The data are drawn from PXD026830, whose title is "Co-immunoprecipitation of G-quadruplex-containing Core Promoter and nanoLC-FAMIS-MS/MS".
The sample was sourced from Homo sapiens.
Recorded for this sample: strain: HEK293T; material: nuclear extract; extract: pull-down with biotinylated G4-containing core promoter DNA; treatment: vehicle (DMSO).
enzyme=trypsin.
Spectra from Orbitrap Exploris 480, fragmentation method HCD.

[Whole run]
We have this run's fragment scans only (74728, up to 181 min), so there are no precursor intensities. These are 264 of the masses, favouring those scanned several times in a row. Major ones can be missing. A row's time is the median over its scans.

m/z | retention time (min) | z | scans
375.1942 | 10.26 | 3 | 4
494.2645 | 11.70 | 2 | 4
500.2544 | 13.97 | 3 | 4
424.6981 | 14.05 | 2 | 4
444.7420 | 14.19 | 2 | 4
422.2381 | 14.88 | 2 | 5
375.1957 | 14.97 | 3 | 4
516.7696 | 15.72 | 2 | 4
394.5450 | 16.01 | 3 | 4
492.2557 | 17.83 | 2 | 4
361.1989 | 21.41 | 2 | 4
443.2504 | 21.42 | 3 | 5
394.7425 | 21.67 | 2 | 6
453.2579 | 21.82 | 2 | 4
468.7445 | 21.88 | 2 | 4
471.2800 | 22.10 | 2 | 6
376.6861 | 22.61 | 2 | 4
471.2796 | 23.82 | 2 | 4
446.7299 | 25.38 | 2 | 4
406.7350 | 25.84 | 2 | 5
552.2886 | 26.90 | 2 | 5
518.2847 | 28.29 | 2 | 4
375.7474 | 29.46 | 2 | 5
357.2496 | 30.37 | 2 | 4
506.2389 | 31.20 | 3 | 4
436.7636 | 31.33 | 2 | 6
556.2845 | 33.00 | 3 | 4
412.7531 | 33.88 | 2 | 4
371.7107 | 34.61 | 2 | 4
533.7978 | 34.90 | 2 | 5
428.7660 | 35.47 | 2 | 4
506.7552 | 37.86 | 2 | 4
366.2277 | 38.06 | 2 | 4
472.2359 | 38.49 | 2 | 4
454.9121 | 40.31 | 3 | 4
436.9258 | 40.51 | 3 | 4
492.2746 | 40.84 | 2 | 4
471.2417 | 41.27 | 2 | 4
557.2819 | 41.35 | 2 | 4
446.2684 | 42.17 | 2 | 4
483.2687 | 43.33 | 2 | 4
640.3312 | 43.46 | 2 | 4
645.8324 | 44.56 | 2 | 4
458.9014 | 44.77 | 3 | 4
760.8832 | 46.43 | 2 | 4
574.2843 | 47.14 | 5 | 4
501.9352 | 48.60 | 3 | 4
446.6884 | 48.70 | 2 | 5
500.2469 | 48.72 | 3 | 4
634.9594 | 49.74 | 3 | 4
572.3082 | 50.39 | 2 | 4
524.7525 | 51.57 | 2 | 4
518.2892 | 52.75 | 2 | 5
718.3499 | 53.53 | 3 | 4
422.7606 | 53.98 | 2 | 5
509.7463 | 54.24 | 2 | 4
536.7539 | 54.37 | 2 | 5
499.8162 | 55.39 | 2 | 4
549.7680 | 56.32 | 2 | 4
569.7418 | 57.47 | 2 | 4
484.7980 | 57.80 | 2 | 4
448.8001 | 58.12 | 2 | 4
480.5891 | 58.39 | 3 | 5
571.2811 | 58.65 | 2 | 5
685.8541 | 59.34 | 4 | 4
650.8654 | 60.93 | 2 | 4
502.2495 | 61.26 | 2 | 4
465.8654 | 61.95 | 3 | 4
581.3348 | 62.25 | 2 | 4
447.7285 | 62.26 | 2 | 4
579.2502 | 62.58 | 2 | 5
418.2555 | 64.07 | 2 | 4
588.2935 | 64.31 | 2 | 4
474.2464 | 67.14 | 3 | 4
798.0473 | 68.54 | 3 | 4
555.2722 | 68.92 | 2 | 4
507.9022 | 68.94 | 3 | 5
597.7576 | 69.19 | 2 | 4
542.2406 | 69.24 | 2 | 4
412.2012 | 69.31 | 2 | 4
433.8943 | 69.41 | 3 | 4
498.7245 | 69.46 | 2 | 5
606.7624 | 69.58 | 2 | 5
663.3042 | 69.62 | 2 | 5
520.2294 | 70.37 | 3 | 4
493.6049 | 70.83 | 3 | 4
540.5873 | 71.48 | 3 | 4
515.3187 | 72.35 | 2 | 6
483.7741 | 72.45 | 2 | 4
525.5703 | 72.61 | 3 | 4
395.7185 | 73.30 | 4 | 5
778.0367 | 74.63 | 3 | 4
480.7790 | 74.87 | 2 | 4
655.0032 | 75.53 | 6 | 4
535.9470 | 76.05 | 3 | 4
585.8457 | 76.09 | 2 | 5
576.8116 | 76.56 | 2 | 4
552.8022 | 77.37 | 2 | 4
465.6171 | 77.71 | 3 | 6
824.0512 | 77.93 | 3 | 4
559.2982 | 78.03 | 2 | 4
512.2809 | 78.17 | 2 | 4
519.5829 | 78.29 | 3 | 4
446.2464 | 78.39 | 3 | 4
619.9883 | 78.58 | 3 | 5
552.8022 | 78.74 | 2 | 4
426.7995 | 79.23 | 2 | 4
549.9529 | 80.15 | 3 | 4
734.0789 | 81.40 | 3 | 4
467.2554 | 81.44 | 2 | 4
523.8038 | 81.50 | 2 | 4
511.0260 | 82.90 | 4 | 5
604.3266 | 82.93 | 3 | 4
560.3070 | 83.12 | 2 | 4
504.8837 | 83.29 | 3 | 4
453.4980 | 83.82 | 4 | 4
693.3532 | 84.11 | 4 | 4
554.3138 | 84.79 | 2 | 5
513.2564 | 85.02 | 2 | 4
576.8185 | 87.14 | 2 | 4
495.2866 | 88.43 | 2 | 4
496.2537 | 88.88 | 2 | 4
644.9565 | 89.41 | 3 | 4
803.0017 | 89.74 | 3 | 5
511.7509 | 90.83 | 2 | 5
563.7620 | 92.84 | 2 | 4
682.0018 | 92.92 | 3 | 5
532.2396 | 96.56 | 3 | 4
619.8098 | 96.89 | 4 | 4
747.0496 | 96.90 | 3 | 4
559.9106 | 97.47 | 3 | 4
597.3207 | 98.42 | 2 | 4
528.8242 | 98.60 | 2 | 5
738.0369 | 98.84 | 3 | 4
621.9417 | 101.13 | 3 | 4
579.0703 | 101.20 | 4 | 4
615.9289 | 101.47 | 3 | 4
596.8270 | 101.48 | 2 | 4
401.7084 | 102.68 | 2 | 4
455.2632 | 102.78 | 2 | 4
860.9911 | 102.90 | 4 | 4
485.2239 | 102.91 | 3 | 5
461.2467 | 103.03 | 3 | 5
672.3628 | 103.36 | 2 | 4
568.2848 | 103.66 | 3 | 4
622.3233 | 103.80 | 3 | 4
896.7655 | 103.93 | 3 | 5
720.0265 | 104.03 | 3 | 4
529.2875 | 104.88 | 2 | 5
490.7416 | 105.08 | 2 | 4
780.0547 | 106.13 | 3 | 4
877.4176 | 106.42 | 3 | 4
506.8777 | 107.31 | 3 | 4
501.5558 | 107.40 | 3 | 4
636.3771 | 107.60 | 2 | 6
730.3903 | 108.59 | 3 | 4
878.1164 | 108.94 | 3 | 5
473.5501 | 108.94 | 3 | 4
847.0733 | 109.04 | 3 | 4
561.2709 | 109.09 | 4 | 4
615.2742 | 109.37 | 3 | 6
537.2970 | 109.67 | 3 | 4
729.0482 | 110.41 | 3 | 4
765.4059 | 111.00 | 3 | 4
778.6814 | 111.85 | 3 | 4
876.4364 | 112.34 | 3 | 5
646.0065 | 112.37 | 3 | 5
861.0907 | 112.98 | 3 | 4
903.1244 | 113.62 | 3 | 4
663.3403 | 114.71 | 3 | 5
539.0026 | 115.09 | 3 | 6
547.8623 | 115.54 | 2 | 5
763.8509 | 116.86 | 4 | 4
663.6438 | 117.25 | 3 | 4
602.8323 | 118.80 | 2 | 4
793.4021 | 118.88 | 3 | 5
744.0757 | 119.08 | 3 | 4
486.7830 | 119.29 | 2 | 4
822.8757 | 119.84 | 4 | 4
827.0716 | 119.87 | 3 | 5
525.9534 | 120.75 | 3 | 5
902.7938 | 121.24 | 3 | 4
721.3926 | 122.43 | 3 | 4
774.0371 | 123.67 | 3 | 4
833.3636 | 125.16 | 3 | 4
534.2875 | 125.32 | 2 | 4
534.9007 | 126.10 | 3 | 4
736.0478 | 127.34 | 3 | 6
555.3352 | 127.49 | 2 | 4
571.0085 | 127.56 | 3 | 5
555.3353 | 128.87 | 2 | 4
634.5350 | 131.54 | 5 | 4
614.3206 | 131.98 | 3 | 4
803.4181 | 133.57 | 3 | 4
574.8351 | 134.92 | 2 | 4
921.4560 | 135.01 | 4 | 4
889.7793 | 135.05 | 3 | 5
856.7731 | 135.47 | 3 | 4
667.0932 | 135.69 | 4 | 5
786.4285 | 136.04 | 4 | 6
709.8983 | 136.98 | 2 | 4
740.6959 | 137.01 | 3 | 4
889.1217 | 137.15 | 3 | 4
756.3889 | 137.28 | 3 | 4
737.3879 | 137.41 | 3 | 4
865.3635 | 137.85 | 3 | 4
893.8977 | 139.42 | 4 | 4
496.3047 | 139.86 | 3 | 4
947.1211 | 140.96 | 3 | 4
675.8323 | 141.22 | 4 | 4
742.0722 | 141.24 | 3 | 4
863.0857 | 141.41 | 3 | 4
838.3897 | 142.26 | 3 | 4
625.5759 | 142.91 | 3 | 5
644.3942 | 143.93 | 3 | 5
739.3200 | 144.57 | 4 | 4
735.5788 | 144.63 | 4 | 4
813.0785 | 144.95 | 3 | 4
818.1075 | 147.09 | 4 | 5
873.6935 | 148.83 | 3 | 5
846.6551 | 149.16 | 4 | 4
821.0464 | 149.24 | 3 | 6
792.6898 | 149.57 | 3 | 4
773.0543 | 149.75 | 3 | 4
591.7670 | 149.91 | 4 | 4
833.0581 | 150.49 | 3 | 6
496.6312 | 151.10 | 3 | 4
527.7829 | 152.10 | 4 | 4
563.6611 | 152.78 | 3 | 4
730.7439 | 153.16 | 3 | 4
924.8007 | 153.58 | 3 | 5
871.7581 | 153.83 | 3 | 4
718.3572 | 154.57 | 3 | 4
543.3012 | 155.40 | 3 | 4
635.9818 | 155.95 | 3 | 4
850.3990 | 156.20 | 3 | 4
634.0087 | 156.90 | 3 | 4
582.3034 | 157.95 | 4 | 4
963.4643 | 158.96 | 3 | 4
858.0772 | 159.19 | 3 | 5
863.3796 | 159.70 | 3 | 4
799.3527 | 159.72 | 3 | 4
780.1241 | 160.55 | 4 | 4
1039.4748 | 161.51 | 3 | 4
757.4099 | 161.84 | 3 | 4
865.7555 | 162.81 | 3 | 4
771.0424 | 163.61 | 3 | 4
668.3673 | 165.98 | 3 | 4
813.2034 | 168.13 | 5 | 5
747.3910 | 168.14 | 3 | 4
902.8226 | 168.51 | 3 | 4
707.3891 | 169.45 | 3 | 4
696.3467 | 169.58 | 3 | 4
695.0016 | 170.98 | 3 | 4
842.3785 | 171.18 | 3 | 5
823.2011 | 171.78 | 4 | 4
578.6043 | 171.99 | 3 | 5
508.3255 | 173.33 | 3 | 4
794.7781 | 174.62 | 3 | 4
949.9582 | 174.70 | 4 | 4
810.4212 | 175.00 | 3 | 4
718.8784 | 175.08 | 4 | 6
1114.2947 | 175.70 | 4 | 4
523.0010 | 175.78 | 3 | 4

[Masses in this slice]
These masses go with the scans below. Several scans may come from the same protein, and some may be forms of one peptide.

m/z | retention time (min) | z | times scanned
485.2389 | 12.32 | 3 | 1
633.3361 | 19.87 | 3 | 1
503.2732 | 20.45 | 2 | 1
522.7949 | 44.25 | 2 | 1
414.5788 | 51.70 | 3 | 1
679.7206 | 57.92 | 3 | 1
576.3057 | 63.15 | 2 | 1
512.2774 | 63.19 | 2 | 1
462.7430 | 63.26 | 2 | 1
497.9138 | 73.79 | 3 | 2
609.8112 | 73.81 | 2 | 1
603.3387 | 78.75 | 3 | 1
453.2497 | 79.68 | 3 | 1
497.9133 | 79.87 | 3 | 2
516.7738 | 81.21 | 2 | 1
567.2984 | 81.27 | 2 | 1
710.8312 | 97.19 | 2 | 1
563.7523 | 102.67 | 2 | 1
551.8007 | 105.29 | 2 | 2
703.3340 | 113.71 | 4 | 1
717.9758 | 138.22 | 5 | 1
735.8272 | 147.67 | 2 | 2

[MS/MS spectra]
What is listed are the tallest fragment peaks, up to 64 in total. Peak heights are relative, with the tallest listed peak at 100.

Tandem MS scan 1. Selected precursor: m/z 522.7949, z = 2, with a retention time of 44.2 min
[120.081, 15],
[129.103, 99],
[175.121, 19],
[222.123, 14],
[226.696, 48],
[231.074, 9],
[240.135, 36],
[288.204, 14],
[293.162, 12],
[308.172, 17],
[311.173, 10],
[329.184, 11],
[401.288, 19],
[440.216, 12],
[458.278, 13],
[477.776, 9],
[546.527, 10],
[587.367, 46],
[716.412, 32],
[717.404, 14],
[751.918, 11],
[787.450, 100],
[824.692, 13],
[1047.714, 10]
Assignment: EKAEWLLR
Estimated confidence: 99%
Source protein: Isoform 2 of Serine/threonine-protein kinase TAO2 (TAOK2, Q9UL54-2) (or a close relative)
Fragment matches: y1 (175.12) | b2-18 (240.14) | y2 (288.20) | b3-18 (311.17) | b3 (329.18) | y3 (401.29) | b4-18 (440.22) | y7^2 (458.28) | y4 (587.37) | y5 (716.41) | y6 (787.45)

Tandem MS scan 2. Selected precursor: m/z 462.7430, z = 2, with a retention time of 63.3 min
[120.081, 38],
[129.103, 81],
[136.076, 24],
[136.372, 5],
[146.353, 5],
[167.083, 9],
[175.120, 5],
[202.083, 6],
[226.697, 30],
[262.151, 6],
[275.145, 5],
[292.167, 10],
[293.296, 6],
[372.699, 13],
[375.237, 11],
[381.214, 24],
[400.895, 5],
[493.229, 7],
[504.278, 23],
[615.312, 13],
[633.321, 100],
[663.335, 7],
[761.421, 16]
Assignment: YKEEISR
Estimated confidence: 99%
Source protein: Transcription factor A, mitochondrial (TFAM, Q00059)
Fragment matches: immonium Y (136.08) | y1 (175.12) | y2 (262.15) | b2 (292.17) | y6-17^2 (372.70) | y3 (375.24) | y6^2 (381.21) | y4 (504.28) | y5-18 (615.31) | y5 (633.32) | b5 (663.34) | y6 (761.42)

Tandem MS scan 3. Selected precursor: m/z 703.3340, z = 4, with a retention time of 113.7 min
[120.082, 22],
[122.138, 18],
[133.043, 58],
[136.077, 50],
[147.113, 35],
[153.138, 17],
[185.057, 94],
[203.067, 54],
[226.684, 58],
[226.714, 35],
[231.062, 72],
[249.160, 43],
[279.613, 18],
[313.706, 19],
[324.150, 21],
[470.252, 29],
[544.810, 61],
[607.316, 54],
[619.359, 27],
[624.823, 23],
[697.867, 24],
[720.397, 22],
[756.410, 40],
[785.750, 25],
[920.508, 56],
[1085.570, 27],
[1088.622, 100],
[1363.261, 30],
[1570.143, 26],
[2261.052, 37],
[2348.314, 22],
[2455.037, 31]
Assignment: DDSC(cam)DFTSHGTLIIC(cam)PASLIHHWK
Estimated confidence: 90%
Source protein: Transcription termination factor 2 (TTF2, Q9UNY4)
Fragment matches: immonium F (120.08) | immonium C(cam) (133.04) | y1 (147.11) | a2 (203.07) | b2 (231.06) | y3 (470.25) | y9^2 (544.81) | y4 (607.32) | int. PASLIH (619.36) | y10^2 (624.82) | y5 (720.40) | y7 (920.51)

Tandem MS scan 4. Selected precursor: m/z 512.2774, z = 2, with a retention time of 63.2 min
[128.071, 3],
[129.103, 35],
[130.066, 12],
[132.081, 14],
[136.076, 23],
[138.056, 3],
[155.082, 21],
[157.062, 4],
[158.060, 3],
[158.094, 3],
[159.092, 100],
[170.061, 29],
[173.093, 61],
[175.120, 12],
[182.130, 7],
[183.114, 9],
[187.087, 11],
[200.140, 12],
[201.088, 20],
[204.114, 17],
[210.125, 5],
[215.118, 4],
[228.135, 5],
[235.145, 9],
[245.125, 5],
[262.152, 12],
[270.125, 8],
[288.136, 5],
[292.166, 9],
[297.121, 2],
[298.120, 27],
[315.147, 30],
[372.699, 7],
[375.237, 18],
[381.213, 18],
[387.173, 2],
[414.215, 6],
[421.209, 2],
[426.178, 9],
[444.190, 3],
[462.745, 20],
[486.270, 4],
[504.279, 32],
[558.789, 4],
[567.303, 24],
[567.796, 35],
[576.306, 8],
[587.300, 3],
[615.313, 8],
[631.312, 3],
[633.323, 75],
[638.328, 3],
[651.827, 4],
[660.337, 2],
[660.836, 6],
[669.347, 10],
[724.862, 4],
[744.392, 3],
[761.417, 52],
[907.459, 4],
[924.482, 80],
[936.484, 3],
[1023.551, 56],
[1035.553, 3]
Against scan 2, this peptide measures about 99.07 Da heavier. Recurring here: scan 2's y1, y2, y3, y4, y5, y6 and y6^2.
Assignment: VYKEEISR
Estimated confidence: 99%
Source protein: Transcription factor A, mitochondrial (TFAM, Q00059)
Fragment matches: immonium Y (136.08) | y1-17 (158.09) | y1 (175.12) | a2 (235.15) | y2 (262.15) | b6-18^2 (372.70) | y3 (375.24) | y6^2 (381.21) | int. YKE (421.21) | y7^2 (462.75) | y4-18 (486.27) | y4 (504.28) | y5-18 (615.31) | b5-18 (631.31) | y5 (633.32) | b6-18 (744.39) | y6 (761.42) | y7-17 (907.46) | y7 (924.48) | prec (1023.55)

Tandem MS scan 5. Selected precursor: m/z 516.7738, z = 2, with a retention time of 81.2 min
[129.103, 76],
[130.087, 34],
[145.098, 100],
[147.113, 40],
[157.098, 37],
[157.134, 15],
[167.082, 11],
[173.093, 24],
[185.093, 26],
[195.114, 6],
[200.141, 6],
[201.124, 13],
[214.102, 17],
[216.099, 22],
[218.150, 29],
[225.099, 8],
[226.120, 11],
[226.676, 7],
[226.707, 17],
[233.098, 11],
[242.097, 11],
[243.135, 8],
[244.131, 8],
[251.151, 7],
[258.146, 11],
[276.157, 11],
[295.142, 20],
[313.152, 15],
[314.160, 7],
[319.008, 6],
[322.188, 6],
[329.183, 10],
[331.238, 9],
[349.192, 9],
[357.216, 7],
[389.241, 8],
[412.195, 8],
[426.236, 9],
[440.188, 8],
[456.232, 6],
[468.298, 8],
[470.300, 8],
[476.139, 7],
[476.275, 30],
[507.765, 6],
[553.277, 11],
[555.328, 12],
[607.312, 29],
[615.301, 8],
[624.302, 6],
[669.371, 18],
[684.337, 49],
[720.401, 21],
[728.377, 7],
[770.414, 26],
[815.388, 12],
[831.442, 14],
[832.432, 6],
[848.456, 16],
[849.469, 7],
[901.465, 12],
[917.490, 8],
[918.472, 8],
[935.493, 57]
Assignment: PSQIMSLEK
Estimated confidence: 99%
Source protein: Transcription factor A, mitochondrial (TFAM, Q00059)
Fragment matches: y1-18 (129.10) | y1-17 (130.09) | y1 (147.11) | a2 (157.10) | b2-18 (167.08) | b2 (185.09) | y2-18 (258.15) | y2 (276.16) | b3-18 (295.14) | b3 (313.15) | int. SQI (329.18) | y3 (389.24) | b4 (426.24) | y4 (476.28) | prec-18^2 (507.77) | y5 (607.31) | y6 (720.40) | y7-17 (831.44) | y7 (848.46) | y8-18 (917.49) | y8-17 (918.47) | y8 (935.49)

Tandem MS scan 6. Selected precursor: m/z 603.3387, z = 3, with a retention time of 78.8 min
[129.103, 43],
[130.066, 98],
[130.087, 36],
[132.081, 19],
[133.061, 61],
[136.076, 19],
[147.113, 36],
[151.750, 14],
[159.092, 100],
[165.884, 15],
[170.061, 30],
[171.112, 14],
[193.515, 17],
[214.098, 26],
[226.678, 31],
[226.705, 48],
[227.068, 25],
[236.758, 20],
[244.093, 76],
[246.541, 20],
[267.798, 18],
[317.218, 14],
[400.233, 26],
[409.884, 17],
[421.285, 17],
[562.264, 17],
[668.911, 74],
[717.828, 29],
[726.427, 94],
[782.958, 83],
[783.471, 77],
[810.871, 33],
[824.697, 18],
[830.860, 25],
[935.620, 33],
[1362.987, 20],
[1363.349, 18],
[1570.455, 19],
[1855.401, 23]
Assignment: DQLDSTGRPLVILPQR
Estimated confidence: 90%
Source protein: Transcription termination factor 2 (TTF2, Q9UNY4)
Fragment matches: b2-17 (227.07) | b2 (244.09) | y3 (400.23) | y12^2 (668.91) | y13^2 (726.43) | y14^2 (782.96) | y8 (935.62)

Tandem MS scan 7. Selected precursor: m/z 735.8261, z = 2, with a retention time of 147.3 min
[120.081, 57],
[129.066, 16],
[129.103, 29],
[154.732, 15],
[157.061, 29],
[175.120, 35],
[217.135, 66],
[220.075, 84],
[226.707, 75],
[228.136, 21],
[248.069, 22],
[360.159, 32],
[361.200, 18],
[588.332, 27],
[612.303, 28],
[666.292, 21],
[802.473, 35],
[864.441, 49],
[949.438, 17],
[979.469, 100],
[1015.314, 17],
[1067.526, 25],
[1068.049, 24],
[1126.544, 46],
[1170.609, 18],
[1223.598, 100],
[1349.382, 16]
Assignment: C(cam)SPFDEFNLWR
Estimated confidence: 99%
Source protein: Transcription termination factor 2 (TTF2, Q9UNY4)
Fragment matches: immonium F (120.08) | y1 (175.12) | a2 (220.08) | int. NL (228.14) | b2 (248.07) | int. PFD (360.16) | y2 (361.20) | y4 (588.33) | y9^2 (612.30) | y6 (864.44) | y7 (979.47) | y8 (1126.54) | y9 (1223.60)

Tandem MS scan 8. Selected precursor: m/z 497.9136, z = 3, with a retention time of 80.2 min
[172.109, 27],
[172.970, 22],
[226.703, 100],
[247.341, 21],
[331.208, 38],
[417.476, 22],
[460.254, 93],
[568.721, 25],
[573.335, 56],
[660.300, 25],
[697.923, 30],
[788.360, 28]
Assignment: KSWEEQMIEVGR
Estimated confidence: 90%
Source protein: Transcription factor A, mitochondrial (TFAM, Q00059)
Fragment matches: y3 (331.21) | y4 (460.25) | y5 (573.34) | b5 (660.30) | b6 (788.36)

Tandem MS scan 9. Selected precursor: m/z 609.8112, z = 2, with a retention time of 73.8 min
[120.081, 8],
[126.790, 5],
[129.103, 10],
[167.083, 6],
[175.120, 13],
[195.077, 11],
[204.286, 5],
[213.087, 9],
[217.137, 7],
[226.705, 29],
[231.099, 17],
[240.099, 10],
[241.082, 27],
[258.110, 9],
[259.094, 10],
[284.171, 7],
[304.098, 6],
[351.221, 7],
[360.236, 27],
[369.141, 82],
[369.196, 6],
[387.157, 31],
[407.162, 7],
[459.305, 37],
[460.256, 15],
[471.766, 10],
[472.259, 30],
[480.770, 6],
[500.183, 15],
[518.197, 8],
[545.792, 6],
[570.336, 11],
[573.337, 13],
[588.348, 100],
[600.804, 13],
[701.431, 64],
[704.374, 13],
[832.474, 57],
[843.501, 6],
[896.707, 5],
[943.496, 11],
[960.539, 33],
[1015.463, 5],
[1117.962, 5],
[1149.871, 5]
Assignment: EEQMIEVGRK
Estimated confidence: 99%
Source protein: Transcription factor A, mitochondrial (TFAM, Q00059)
Fragment matches: y1-18 (129.10) | a2 (231.10) | int. EQ-18 (240.10) | b2-18 (241.08) | int. EQ (258.11) | b2 (259.09) | y6^2 (351.22) | y3 (360.24) | b3-18 (369.14) | b3 (387.16) | y4 (459.31) | y8-18^2 (471.77) | y8-17^2 (472.26) | y8^2 (480.77) | b4-18 (500.18) | b4 (518.20) | y5-18 (570.34) | y5 (588.35) | prec-18^2 (600.80) | y6 (701.43) | y7 (832.47) | y8-17 (943.50) | y8 (960.54)

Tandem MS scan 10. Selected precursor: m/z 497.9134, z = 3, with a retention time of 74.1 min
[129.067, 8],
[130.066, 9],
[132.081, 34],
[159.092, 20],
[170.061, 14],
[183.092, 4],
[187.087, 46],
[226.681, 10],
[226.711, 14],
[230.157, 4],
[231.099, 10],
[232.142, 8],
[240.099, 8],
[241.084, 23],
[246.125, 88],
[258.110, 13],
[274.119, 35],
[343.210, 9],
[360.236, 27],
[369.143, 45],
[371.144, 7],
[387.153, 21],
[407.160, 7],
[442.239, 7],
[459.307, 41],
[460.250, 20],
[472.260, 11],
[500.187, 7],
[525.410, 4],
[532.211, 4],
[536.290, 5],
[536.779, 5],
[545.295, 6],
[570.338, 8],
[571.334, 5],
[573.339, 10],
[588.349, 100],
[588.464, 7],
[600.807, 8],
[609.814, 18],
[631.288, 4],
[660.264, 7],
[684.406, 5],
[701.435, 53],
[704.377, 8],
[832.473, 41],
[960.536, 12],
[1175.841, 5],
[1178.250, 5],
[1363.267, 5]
Compared with scan 9, this peptide measures about 273.11 Da heavier. The peaks in common include that scan's y3, y4, y5, y6, y7 and y8. Shifted by that mass: scan 9's b2 to 532.21 (b4 here), b3 to 660.26 (b5 here).
Assignment: SWEEQMIEVGRK
Estimated confidence: 99%
Source protein: Transcription factor A, mitochondrial (TFAM, Q00059)
Fragment matches: immonium W (159.09) | y4^2 (230.16) | int. EQ-18 (240.10) | a2 (246.13) | int. EQ (258.11) | b2 (274.12) | y3-17 (343.21) | y3 (360.24) | int. EEQ-18 (369.14) | int. EEQ (387.15) | y4 (459.31) | y8-17^2 (472.26) | b4 (532.21) | y9-18^2 (536.29) | y9-17^2 (536.78) | y9^2 (545.30) | y5-18 (570.34) | y5 (588.35) | y10-18^2 (600.81) | y10^2 (609.81) | b5 (660.26) | y6-17 (684.41) | y6 (701.44) | y7 (832.47) | y8 (960.54)

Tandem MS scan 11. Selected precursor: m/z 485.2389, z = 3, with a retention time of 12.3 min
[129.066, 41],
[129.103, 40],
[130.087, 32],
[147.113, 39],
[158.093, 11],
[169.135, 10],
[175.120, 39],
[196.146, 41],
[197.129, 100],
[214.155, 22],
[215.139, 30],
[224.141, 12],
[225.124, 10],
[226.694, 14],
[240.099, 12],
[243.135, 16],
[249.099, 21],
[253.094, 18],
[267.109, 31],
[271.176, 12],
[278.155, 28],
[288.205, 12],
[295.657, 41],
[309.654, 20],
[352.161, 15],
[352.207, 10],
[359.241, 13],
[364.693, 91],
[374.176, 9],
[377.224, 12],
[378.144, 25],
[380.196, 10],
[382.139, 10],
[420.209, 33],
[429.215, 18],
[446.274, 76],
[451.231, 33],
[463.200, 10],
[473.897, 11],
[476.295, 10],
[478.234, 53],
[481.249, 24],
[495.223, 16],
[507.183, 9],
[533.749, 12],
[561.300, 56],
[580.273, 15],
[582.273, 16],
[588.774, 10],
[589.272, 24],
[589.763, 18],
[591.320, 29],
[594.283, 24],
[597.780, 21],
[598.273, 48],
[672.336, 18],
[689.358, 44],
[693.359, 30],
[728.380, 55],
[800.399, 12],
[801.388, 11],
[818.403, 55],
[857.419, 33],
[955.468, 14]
Assignment: QIQEHEQDSALR
Estimated confidence: 99%
Source protein: Isoform 2 of Serine/threonine-protein kinase TAO2 (TAOK2, Q9UL54-2) (or a close relative)
Fragment matches: y1-17 (158.09) | y1 (175.12) | a2 (214.16) | b2-18 (224.14) | b2-17 (225.12) | y2-17 (271.18) | y2 (288.21) | b5-18^2 (309.65) | y3 (359.24) | b6-18^2 (374.18) | y4 (446.27) | y8^2 (478.23) | y9-18^2 (533.75) | y5 (561.30) | y10-18^2 (597.78) | y10-17^2 (598.27) | y6-17 (672.34) | y6 (689.36) | y7-18 (800.40) | y7 (818.40) | y8 (955.47)
Likely interfering peptide: IEHDVVMK, 2+, precursor 485.75. Ions: y1 (147.11) | b2 (243.14) | y2 (278.16) | y3 (377.22) | b3 (380.20) | y4 (476.30) | b4 (495.22) | y5 (591.32) | b6 (693.36) | y6 (728.38) | y7 (857.42)

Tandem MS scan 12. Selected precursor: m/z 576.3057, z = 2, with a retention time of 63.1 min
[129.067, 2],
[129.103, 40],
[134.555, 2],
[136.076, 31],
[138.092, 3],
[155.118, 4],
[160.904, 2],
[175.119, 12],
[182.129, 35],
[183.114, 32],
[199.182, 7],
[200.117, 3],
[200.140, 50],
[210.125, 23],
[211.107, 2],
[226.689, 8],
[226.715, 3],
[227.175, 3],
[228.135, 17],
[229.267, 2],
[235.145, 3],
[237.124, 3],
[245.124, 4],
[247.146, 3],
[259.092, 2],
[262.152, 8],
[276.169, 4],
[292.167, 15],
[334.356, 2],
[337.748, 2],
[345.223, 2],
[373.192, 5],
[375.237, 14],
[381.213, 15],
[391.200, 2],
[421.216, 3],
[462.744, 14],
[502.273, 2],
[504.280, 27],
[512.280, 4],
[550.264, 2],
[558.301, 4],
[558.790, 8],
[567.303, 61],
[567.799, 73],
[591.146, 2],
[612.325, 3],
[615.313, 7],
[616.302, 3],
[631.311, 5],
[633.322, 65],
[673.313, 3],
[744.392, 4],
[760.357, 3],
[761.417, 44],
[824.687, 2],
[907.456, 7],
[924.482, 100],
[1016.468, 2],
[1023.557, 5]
Compared with scan 4, this peptide measures about 128.06 Da heavier. Recurring here: that scan's y2, y3, y4, y5, y6, y6^2, y7 and y7^2.
Assignment: QVYKEEISR
Estimated confidence: 99%
Source protein: Transcription factor A, mitochondrial (TFAM, Q00059)
Fragment matches: immonium Y (136.08) | y1 (175.12) | a2 (200.14) | b2-18 (210.13) | b2-17 (211.11) | b2 (228.14) | y2-17 (245.12) | int. EE (259.09) | y2 (262.15) | int. YK (292.17) | b3-18 (373.19) | y3 (375.24) | y6^2 (381.21) | b3 (391.20) | y7^2 (462.74) | b4-17 (502.27) | y4 (504.28) | y8^2 (512.28) | prec-18^2 (567.30) | prec-17^2 (567.80) | y5-18 (615.31) | y5-17 (616.30) | b5-17 (631.31) | y5 (633.32) | y6-17 (744.39) | b6-17 (760.36) | y6 (761.42) | y7-17 (907.46) | y7 (924.48) | y8 (1023.56)

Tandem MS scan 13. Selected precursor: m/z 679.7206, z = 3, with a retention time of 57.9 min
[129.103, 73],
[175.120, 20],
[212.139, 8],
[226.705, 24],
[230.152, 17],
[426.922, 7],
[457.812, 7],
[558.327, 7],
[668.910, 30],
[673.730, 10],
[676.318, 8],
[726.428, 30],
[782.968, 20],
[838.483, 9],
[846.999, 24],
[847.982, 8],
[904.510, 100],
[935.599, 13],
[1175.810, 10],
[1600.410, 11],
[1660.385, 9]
Relative to scan 6, this peptide measures about 229.15 Da heavier. Recurring here: scan 6's y8, y12^2, y13^2 and y14^2.
Assignment: TKDQLDSTGRPLVILPQR
Estimated confidence: 90%
Source protein: Transcription termination factor 2 (TTF2, Q9UNY4)
Fragment matches: y1 (175.12) | b2-18 (212.14) | b2 (230.15) | y12^2 (668.91) | y13^2 (726.43) | y14^2 (782.97) | y15-17^2 (838.48) | y15^2 (847.00) | y16^2 (904.51) | y8 (935.60)

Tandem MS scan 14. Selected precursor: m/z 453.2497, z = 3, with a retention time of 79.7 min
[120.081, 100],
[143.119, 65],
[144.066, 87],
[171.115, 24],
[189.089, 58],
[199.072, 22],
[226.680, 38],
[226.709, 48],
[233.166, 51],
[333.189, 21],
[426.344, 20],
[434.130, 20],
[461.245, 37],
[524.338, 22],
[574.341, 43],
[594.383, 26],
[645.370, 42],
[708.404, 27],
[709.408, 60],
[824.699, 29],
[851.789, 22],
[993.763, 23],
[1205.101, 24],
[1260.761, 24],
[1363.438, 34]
Assignment: VEEELLALQTGR
Estimated confidence: 90%
Source protein: Isoform 2 of Serine/threonine-protein kinase TAO2 (TAOK2, Q9UL54-2)
Fragment matches: y3 (333.19) | y4 (461.25) | y5 (574.34) | y6 (645.37)

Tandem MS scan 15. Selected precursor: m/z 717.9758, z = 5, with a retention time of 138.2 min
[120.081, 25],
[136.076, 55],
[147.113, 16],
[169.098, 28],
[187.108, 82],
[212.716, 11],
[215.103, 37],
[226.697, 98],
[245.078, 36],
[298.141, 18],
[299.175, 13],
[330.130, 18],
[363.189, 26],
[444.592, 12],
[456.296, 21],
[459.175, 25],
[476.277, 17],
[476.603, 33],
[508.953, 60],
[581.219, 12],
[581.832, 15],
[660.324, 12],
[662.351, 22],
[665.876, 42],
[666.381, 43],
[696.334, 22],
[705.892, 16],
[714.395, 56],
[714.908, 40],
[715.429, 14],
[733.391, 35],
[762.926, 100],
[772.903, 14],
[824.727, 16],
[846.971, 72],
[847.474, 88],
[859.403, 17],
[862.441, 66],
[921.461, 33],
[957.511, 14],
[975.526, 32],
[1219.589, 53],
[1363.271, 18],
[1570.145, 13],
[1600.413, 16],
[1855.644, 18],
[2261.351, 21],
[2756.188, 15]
Assignment: LGFSSMALGGIPAEAAAQGYPAPPPAPAWPSRPVPR picked at isotope +1
Estimated confidence: 60%
Could also be: anything else - 40%
Source protein: Isoform 2 of Serine/threonine-protein kinase TAO2 (TAOK2, Q9UL54-2), if the peptide is right
Fragment matches: immonium F (120.08) | immonium Y (136.08) | int. PAE (298.14) | y13^3 (476.60) | y14^3 (508.95) | y10^2 (581.83) | y12^2 (665.88) | y12^2+i (666.38) | y13-17^2 (705.89) | y13^2 (714.40) | y14^2 (762.93) | y16^2 (846.97) | y16^2+i (847.47) | b10 (921.46)

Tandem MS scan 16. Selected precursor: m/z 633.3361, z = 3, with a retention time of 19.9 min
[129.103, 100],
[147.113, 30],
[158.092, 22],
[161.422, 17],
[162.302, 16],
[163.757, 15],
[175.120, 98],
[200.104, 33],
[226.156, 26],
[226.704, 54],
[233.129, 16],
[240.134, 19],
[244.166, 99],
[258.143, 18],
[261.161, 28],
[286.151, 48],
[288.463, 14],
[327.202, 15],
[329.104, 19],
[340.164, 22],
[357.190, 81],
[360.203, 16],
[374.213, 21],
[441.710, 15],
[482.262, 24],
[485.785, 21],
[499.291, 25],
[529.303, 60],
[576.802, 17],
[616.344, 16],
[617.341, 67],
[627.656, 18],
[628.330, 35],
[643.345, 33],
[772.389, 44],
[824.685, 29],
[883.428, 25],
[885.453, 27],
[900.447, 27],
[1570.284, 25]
Assignment: KEQLKEELQENPSTPK
Estimated confidence: 99%
Source protein: Isoform 2 of Serine/threonine-protein kinase TAO2 (TAOK2, Q9UL54-2) (or a close relative)
Fragment matches: y1-18 (129.10) | y1 (147.11) | y2-18 (226.16) | b2-18 (240.13) | y2 (244.17) | b2 (258.14) | y3-18 (327.20) | b4-17 (482.26) | b4 (499.29) | y5 (529.30) | prec-17^3 (627.66) | b10^2 (628.33) | y6 (643.35) | y7 (772.39) | y8-17 (883.43) | y15^2 (885.45) | y8 (900.45)

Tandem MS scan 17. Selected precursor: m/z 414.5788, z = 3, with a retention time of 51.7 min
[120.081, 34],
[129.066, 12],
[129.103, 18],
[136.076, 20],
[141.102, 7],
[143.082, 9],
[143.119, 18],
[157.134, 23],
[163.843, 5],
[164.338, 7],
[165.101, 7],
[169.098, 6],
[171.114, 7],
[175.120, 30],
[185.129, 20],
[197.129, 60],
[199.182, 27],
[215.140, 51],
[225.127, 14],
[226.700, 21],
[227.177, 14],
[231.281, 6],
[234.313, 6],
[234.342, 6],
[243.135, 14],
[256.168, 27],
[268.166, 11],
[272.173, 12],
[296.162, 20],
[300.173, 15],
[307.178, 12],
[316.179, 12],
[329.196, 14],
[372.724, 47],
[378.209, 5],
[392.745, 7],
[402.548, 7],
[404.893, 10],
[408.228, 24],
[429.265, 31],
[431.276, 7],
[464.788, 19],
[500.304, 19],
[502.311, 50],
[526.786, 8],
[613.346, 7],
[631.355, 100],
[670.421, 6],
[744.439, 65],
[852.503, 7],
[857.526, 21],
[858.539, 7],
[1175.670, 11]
Assignment: ELAALLEAQKR
Estimated confidence: 99%
Source protein: Isoform 2 of Serine/threonine-protein kinase TAO2 (TAOK2, Q9UL54-2) (or a close relative)
Fragment matches: int. AA (143.08) | int. LA-28 (157.13) | y1 (175.12) | int. LA (185.13) | int. LL-28 (199.18) | a2 (215.14) | b2-18 (225.13) | int. LL (227.18) | b2 (243.14) | int. LAA (256.17) | b3-18 (296.16) | y5-18^2 (307.18) | y5^2 (316.18) | y6^2 (372.72) | y7^2 (429.27) | y3 (431.28) | y8^2 (464.79) | y9^2 (500.30) | y4 (502.31) | y5-18 (613.35) | y5 (631.36) | y6 (744.44) | y7 (857.53)

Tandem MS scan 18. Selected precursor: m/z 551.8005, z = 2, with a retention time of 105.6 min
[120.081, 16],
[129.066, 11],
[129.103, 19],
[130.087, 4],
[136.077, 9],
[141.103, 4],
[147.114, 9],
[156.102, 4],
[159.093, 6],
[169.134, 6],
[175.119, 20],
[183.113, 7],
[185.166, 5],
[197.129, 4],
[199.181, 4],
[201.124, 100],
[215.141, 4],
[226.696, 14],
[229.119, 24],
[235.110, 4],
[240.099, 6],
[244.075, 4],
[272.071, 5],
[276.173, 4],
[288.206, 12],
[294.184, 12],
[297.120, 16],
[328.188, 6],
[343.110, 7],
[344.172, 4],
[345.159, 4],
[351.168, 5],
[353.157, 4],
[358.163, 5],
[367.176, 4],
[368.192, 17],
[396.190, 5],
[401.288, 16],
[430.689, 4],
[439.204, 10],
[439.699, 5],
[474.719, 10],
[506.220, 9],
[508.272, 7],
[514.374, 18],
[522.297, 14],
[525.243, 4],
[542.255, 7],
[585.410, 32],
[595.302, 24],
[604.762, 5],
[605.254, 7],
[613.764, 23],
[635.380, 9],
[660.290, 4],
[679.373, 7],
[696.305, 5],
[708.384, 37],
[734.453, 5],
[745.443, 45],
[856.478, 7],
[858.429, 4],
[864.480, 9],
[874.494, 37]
Assignment: DLEC(cam)ALLLR
Estimated confidence: 99%
Source protein: Isoform 2 of Serine/threonine-protein kinase TAO2 (TAOK2, Q9UL54-2) (or a close relative)
Fragment matches: y1 (175.12) | a2 (201.12) | b2 (229.12) | y2 (288.21) | int. C(cam)AL (345.16) | b3 (358.16) | y3 (401.29) | y4 (514.37) | y5 (585.41) | y6 (745.44) | y7-18 (856.48) | y7 (874.49)
Likely interfering peptide: NTHATTHNAYDLEVIDIFK, 4+, precursor 551.28. Ions: y1 (147.11) | y2 (294.18) | b3 (353.16) | y4 (522.30) | b5 (525.24) | y5 (635.38) | y6 (734.45)

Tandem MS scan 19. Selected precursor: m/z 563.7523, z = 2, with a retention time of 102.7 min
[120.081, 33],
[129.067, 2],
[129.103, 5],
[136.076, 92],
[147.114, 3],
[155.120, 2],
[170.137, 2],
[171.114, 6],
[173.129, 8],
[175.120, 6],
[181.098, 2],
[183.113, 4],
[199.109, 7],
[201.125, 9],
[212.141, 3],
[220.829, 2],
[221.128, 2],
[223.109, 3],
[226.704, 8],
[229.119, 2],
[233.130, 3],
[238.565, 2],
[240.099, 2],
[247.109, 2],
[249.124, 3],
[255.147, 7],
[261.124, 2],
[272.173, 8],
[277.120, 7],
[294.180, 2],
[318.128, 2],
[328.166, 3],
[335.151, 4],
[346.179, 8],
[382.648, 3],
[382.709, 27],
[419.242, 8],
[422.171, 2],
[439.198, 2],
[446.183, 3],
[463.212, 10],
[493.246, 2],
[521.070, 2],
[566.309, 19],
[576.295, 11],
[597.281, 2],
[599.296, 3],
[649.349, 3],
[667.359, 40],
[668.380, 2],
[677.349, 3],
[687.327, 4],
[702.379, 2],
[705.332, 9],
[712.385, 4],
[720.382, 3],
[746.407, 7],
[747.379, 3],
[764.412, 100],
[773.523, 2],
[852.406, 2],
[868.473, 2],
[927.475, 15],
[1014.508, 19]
Assignment: (pyro)-QYFELQC(cam)R
Estimated confidence: 99%
Source protein: Isoform 2 of Serine/threonine-protein kinase TAO2 (TAOK2, Q9UL54-2) (or a close relative)
Fragment matches: immonium F (120.08) | immonium Y (136.08) | y1 (175.12) | a2 (247.11) | y2-17 (318.13) | y2 (335.15) | b3 (422.17) | y3-17 (446.18) | y3 (463.21) | y4 (576.30) | y5-18 (687.33) | y5 (705.33) | y6 (852.41)
Likely interfering peptide: LSYPTFFPR, 2+, precursor 564.30. Ions: b2 (201.13) | y2 (272.17) | y3 (419.24) | y4 (566.31) | y5 (667.36) | y6 (764.41) | y7 (927.48) | y8 (1014.51)

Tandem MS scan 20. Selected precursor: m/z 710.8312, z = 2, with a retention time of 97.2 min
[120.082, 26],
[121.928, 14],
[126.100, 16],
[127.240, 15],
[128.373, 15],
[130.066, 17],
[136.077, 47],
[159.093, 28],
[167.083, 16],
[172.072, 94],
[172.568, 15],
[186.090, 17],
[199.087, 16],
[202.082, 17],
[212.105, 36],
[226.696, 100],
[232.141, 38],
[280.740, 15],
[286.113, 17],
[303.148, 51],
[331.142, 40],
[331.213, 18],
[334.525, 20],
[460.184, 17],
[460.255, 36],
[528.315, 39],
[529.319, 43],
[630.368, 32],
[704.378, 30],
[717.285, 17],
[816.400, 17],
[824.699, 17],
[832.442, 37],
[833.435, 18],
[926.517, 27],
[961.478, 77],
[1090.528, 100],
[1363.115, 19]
Compared with scan 8, this peptide measures about 71.07 Da lighter. Shared peaks include scan 8's y3 and y4. Moved by the same mass: that scan's b6 to 717.29 (b5 here).
Assignment: (cam)-SWEEQMIEVGR
Estimated confidence: 70%
Could also be: anything else - 30%
Source protein: Transcription factor A, mitochondrial (TFAM, Q00059), if the peptide is right
Fragment matches: immonium W (159.09) | y2 (232.14) | a2 (303.15) | b2 (331.14) | y3 (331.21) | b3 (460.18) | y4 (460.26) | y6 (704.38) | b5 (717.29) | y7 (832.44) | y8 (961.48) | y9 (1090.53)

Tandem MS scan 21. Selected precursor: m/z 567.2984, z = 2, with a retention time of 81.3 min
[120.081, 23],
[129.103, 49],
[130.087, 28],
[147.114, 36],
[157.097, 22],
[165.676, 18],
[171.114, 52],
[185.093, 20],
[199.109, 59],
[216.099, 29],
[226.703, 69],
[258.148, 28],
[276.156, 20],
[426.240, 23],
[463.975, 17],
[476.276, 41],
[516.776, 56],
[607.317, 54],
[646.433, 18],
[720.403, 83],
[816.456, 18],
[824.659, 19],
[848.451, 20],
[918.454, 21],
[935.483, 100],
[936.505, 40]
Relative to scan 5, the neutral mass is about 101.05 Da heavier. The peaks in common include scan 5's y1, y2, y4, y5, y6, y7 and y8.
Assignment: TPSQIMSLEK
Estimated confidence: 99%
Source protein: Transcription factor A, mitochondrial (TFAM, Q00059)
Fragment matches: y1-18 (129.10) | y1-17 (130.09) | y1 (147.11) | int. PS-28 (157.10) | a2 (171.11) | int. PS (185.09) | b2 (199.11) | int. SQ (216.10) | a3 (258.15) | y2 (276.16) | int. PSQI (426.24) | y4 (476.28) | y9^2 (516.78) | y5 (607.32) | y6 (720.40) | y7 (848.45) | y8-17 (918.45) | y8 (935.48)

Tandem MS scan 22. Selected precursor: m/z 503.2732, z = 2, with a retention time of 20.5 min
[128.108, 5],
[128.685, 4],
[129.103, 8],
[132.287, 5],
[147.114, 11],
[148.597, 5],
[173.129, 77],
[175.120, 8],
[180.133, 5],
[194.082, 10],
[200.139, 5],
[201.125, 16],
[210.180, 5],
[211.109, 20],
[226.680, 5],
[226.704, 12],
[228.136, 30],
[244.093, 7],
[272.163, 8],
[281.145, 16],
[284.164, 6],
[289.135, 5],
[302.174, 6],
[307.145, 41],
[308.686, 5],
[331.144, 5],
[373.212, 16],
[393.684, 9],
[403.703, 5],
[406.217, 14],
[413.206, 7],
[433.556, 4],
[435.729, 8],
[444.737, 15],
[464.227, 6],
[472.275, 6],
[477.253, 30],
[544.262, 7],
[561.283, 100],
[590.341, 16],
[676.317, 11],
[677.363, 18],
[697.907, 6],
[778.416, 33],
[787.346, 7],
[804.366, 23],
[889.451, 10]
Assignment: VQTSIAVC(cam)K
Estimated confidence: 99%
Source protein: Transcription termination factor 2 (TTF2, Q9UNY4)
Fragment matches: y1-18 (129.10) | y1 (147.11) | a2 (200.14) | b2-17 (211.11) | b2 (228.14) | int. SIA (272.16) | int. TSI-18 (284.16) | y2-18 (289.14) | int. TSI (302.17) | y2 (307.15) | int. AVC(cam) (331.14) | int. TSIA (373.21) | y3 (406.22) | y8-18^2 (444.74) | y4 (477.25) | y5 (590.34) | y6 (677.36) | y7 (778.42) | y8-17 (889.45)

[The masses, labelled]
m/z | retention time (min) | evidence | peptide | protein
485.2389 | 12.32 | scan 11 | QIQEHEQDSALR | TAOK2 (or a close relative)
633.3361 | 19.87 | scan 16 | KEQLKEELQENPSTPK | TAOK2 (or a close relative)
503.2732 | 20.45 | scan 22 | VQTSIAVC(cam)K | TTF2
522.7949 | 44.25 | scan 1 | EKAEWLLR | TAOK2 (or a close relative)
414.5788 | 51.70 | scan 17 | ELAALLEAQKR | TAOK2 (or a close relative)
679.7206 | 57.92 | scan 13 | TKDQLDSTGRPLVILPQR | TTF2
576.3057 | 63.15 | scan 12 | QVYKEEISR | TFAM
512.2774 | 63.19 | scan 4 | VYKEEISR | TFAM
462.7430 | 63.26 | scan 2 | YKEEISR | TFAM
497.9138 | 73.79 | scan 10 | SWEEQMIEVGRK | TFAM
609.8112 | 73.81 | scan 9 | EEQMIEVGRK | TFAM
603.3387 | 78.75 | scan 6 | DQLDSTGRPLVILPQR | TTF2
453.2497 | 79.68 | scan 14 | VEEELLALQTGR | TAOK2
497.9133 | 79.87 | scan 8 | KSWEEQMIEVGR | TFAM
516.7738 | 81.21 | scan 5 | PSQIMSLEK | TFAM
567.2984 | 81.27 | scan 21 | TPSQIMSLEK | TFAM
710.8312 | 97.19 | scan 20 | (cam)-SWEEQMIEVGR (uncertain) | TFAM, if the peptide is right
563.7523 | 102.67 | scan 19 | (pyro)-QYFELQC(cam)R | TAOK2 (or a close relative)
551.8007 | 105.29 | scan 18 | DLEC(cam)ALLLR | TAOK2 (or a close relative)
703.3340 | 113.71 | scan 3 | DDSC(cam)DFTSHGTLIIC(cam)PASLIHHWK | TTF2
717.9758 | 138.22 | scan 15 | LGFSSMALGGIPAEAAAQGYPAPPPAPAWPSRPVPR picked at isotope +1 (uncertain) | TAOK2, if the peptide is right
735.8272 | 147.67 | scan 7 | C(cam)SPFDEFNLWR | TTF2

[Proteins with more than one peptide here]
- Scans 1, 11, 14, 16, 17, 18 and 19: 7 peptides of Isoform 2 of Serine/threonine-protein kinase TAO2 (TAOK2, Q9UL54-2). These scans cover residues 478-489, 575-585, 591-606, 608-615, 637-644, 674-682 and 877-888 of its 1049 residues. 6 of the peptides could also come from a close relative. Scan 15 may belong here too.
- Scans 2, 4, 5, 8, 9, 10, 12 and 21: 8 peptides of Transcription factor A, mitochondrial (TFAM, Q00059). These scans cover residues 108-116, 122-131 and 216-228 of its 246 residues. Scan 20 may belong here too.
- Scans 3, 6, 7, 13 and 22: 5 peptides of Transcription termination factor 2 (TTF2, Q9UNY4). These scans cover residues 634-657, 747-755, 785-795 and 821-838 of its 1162 residues.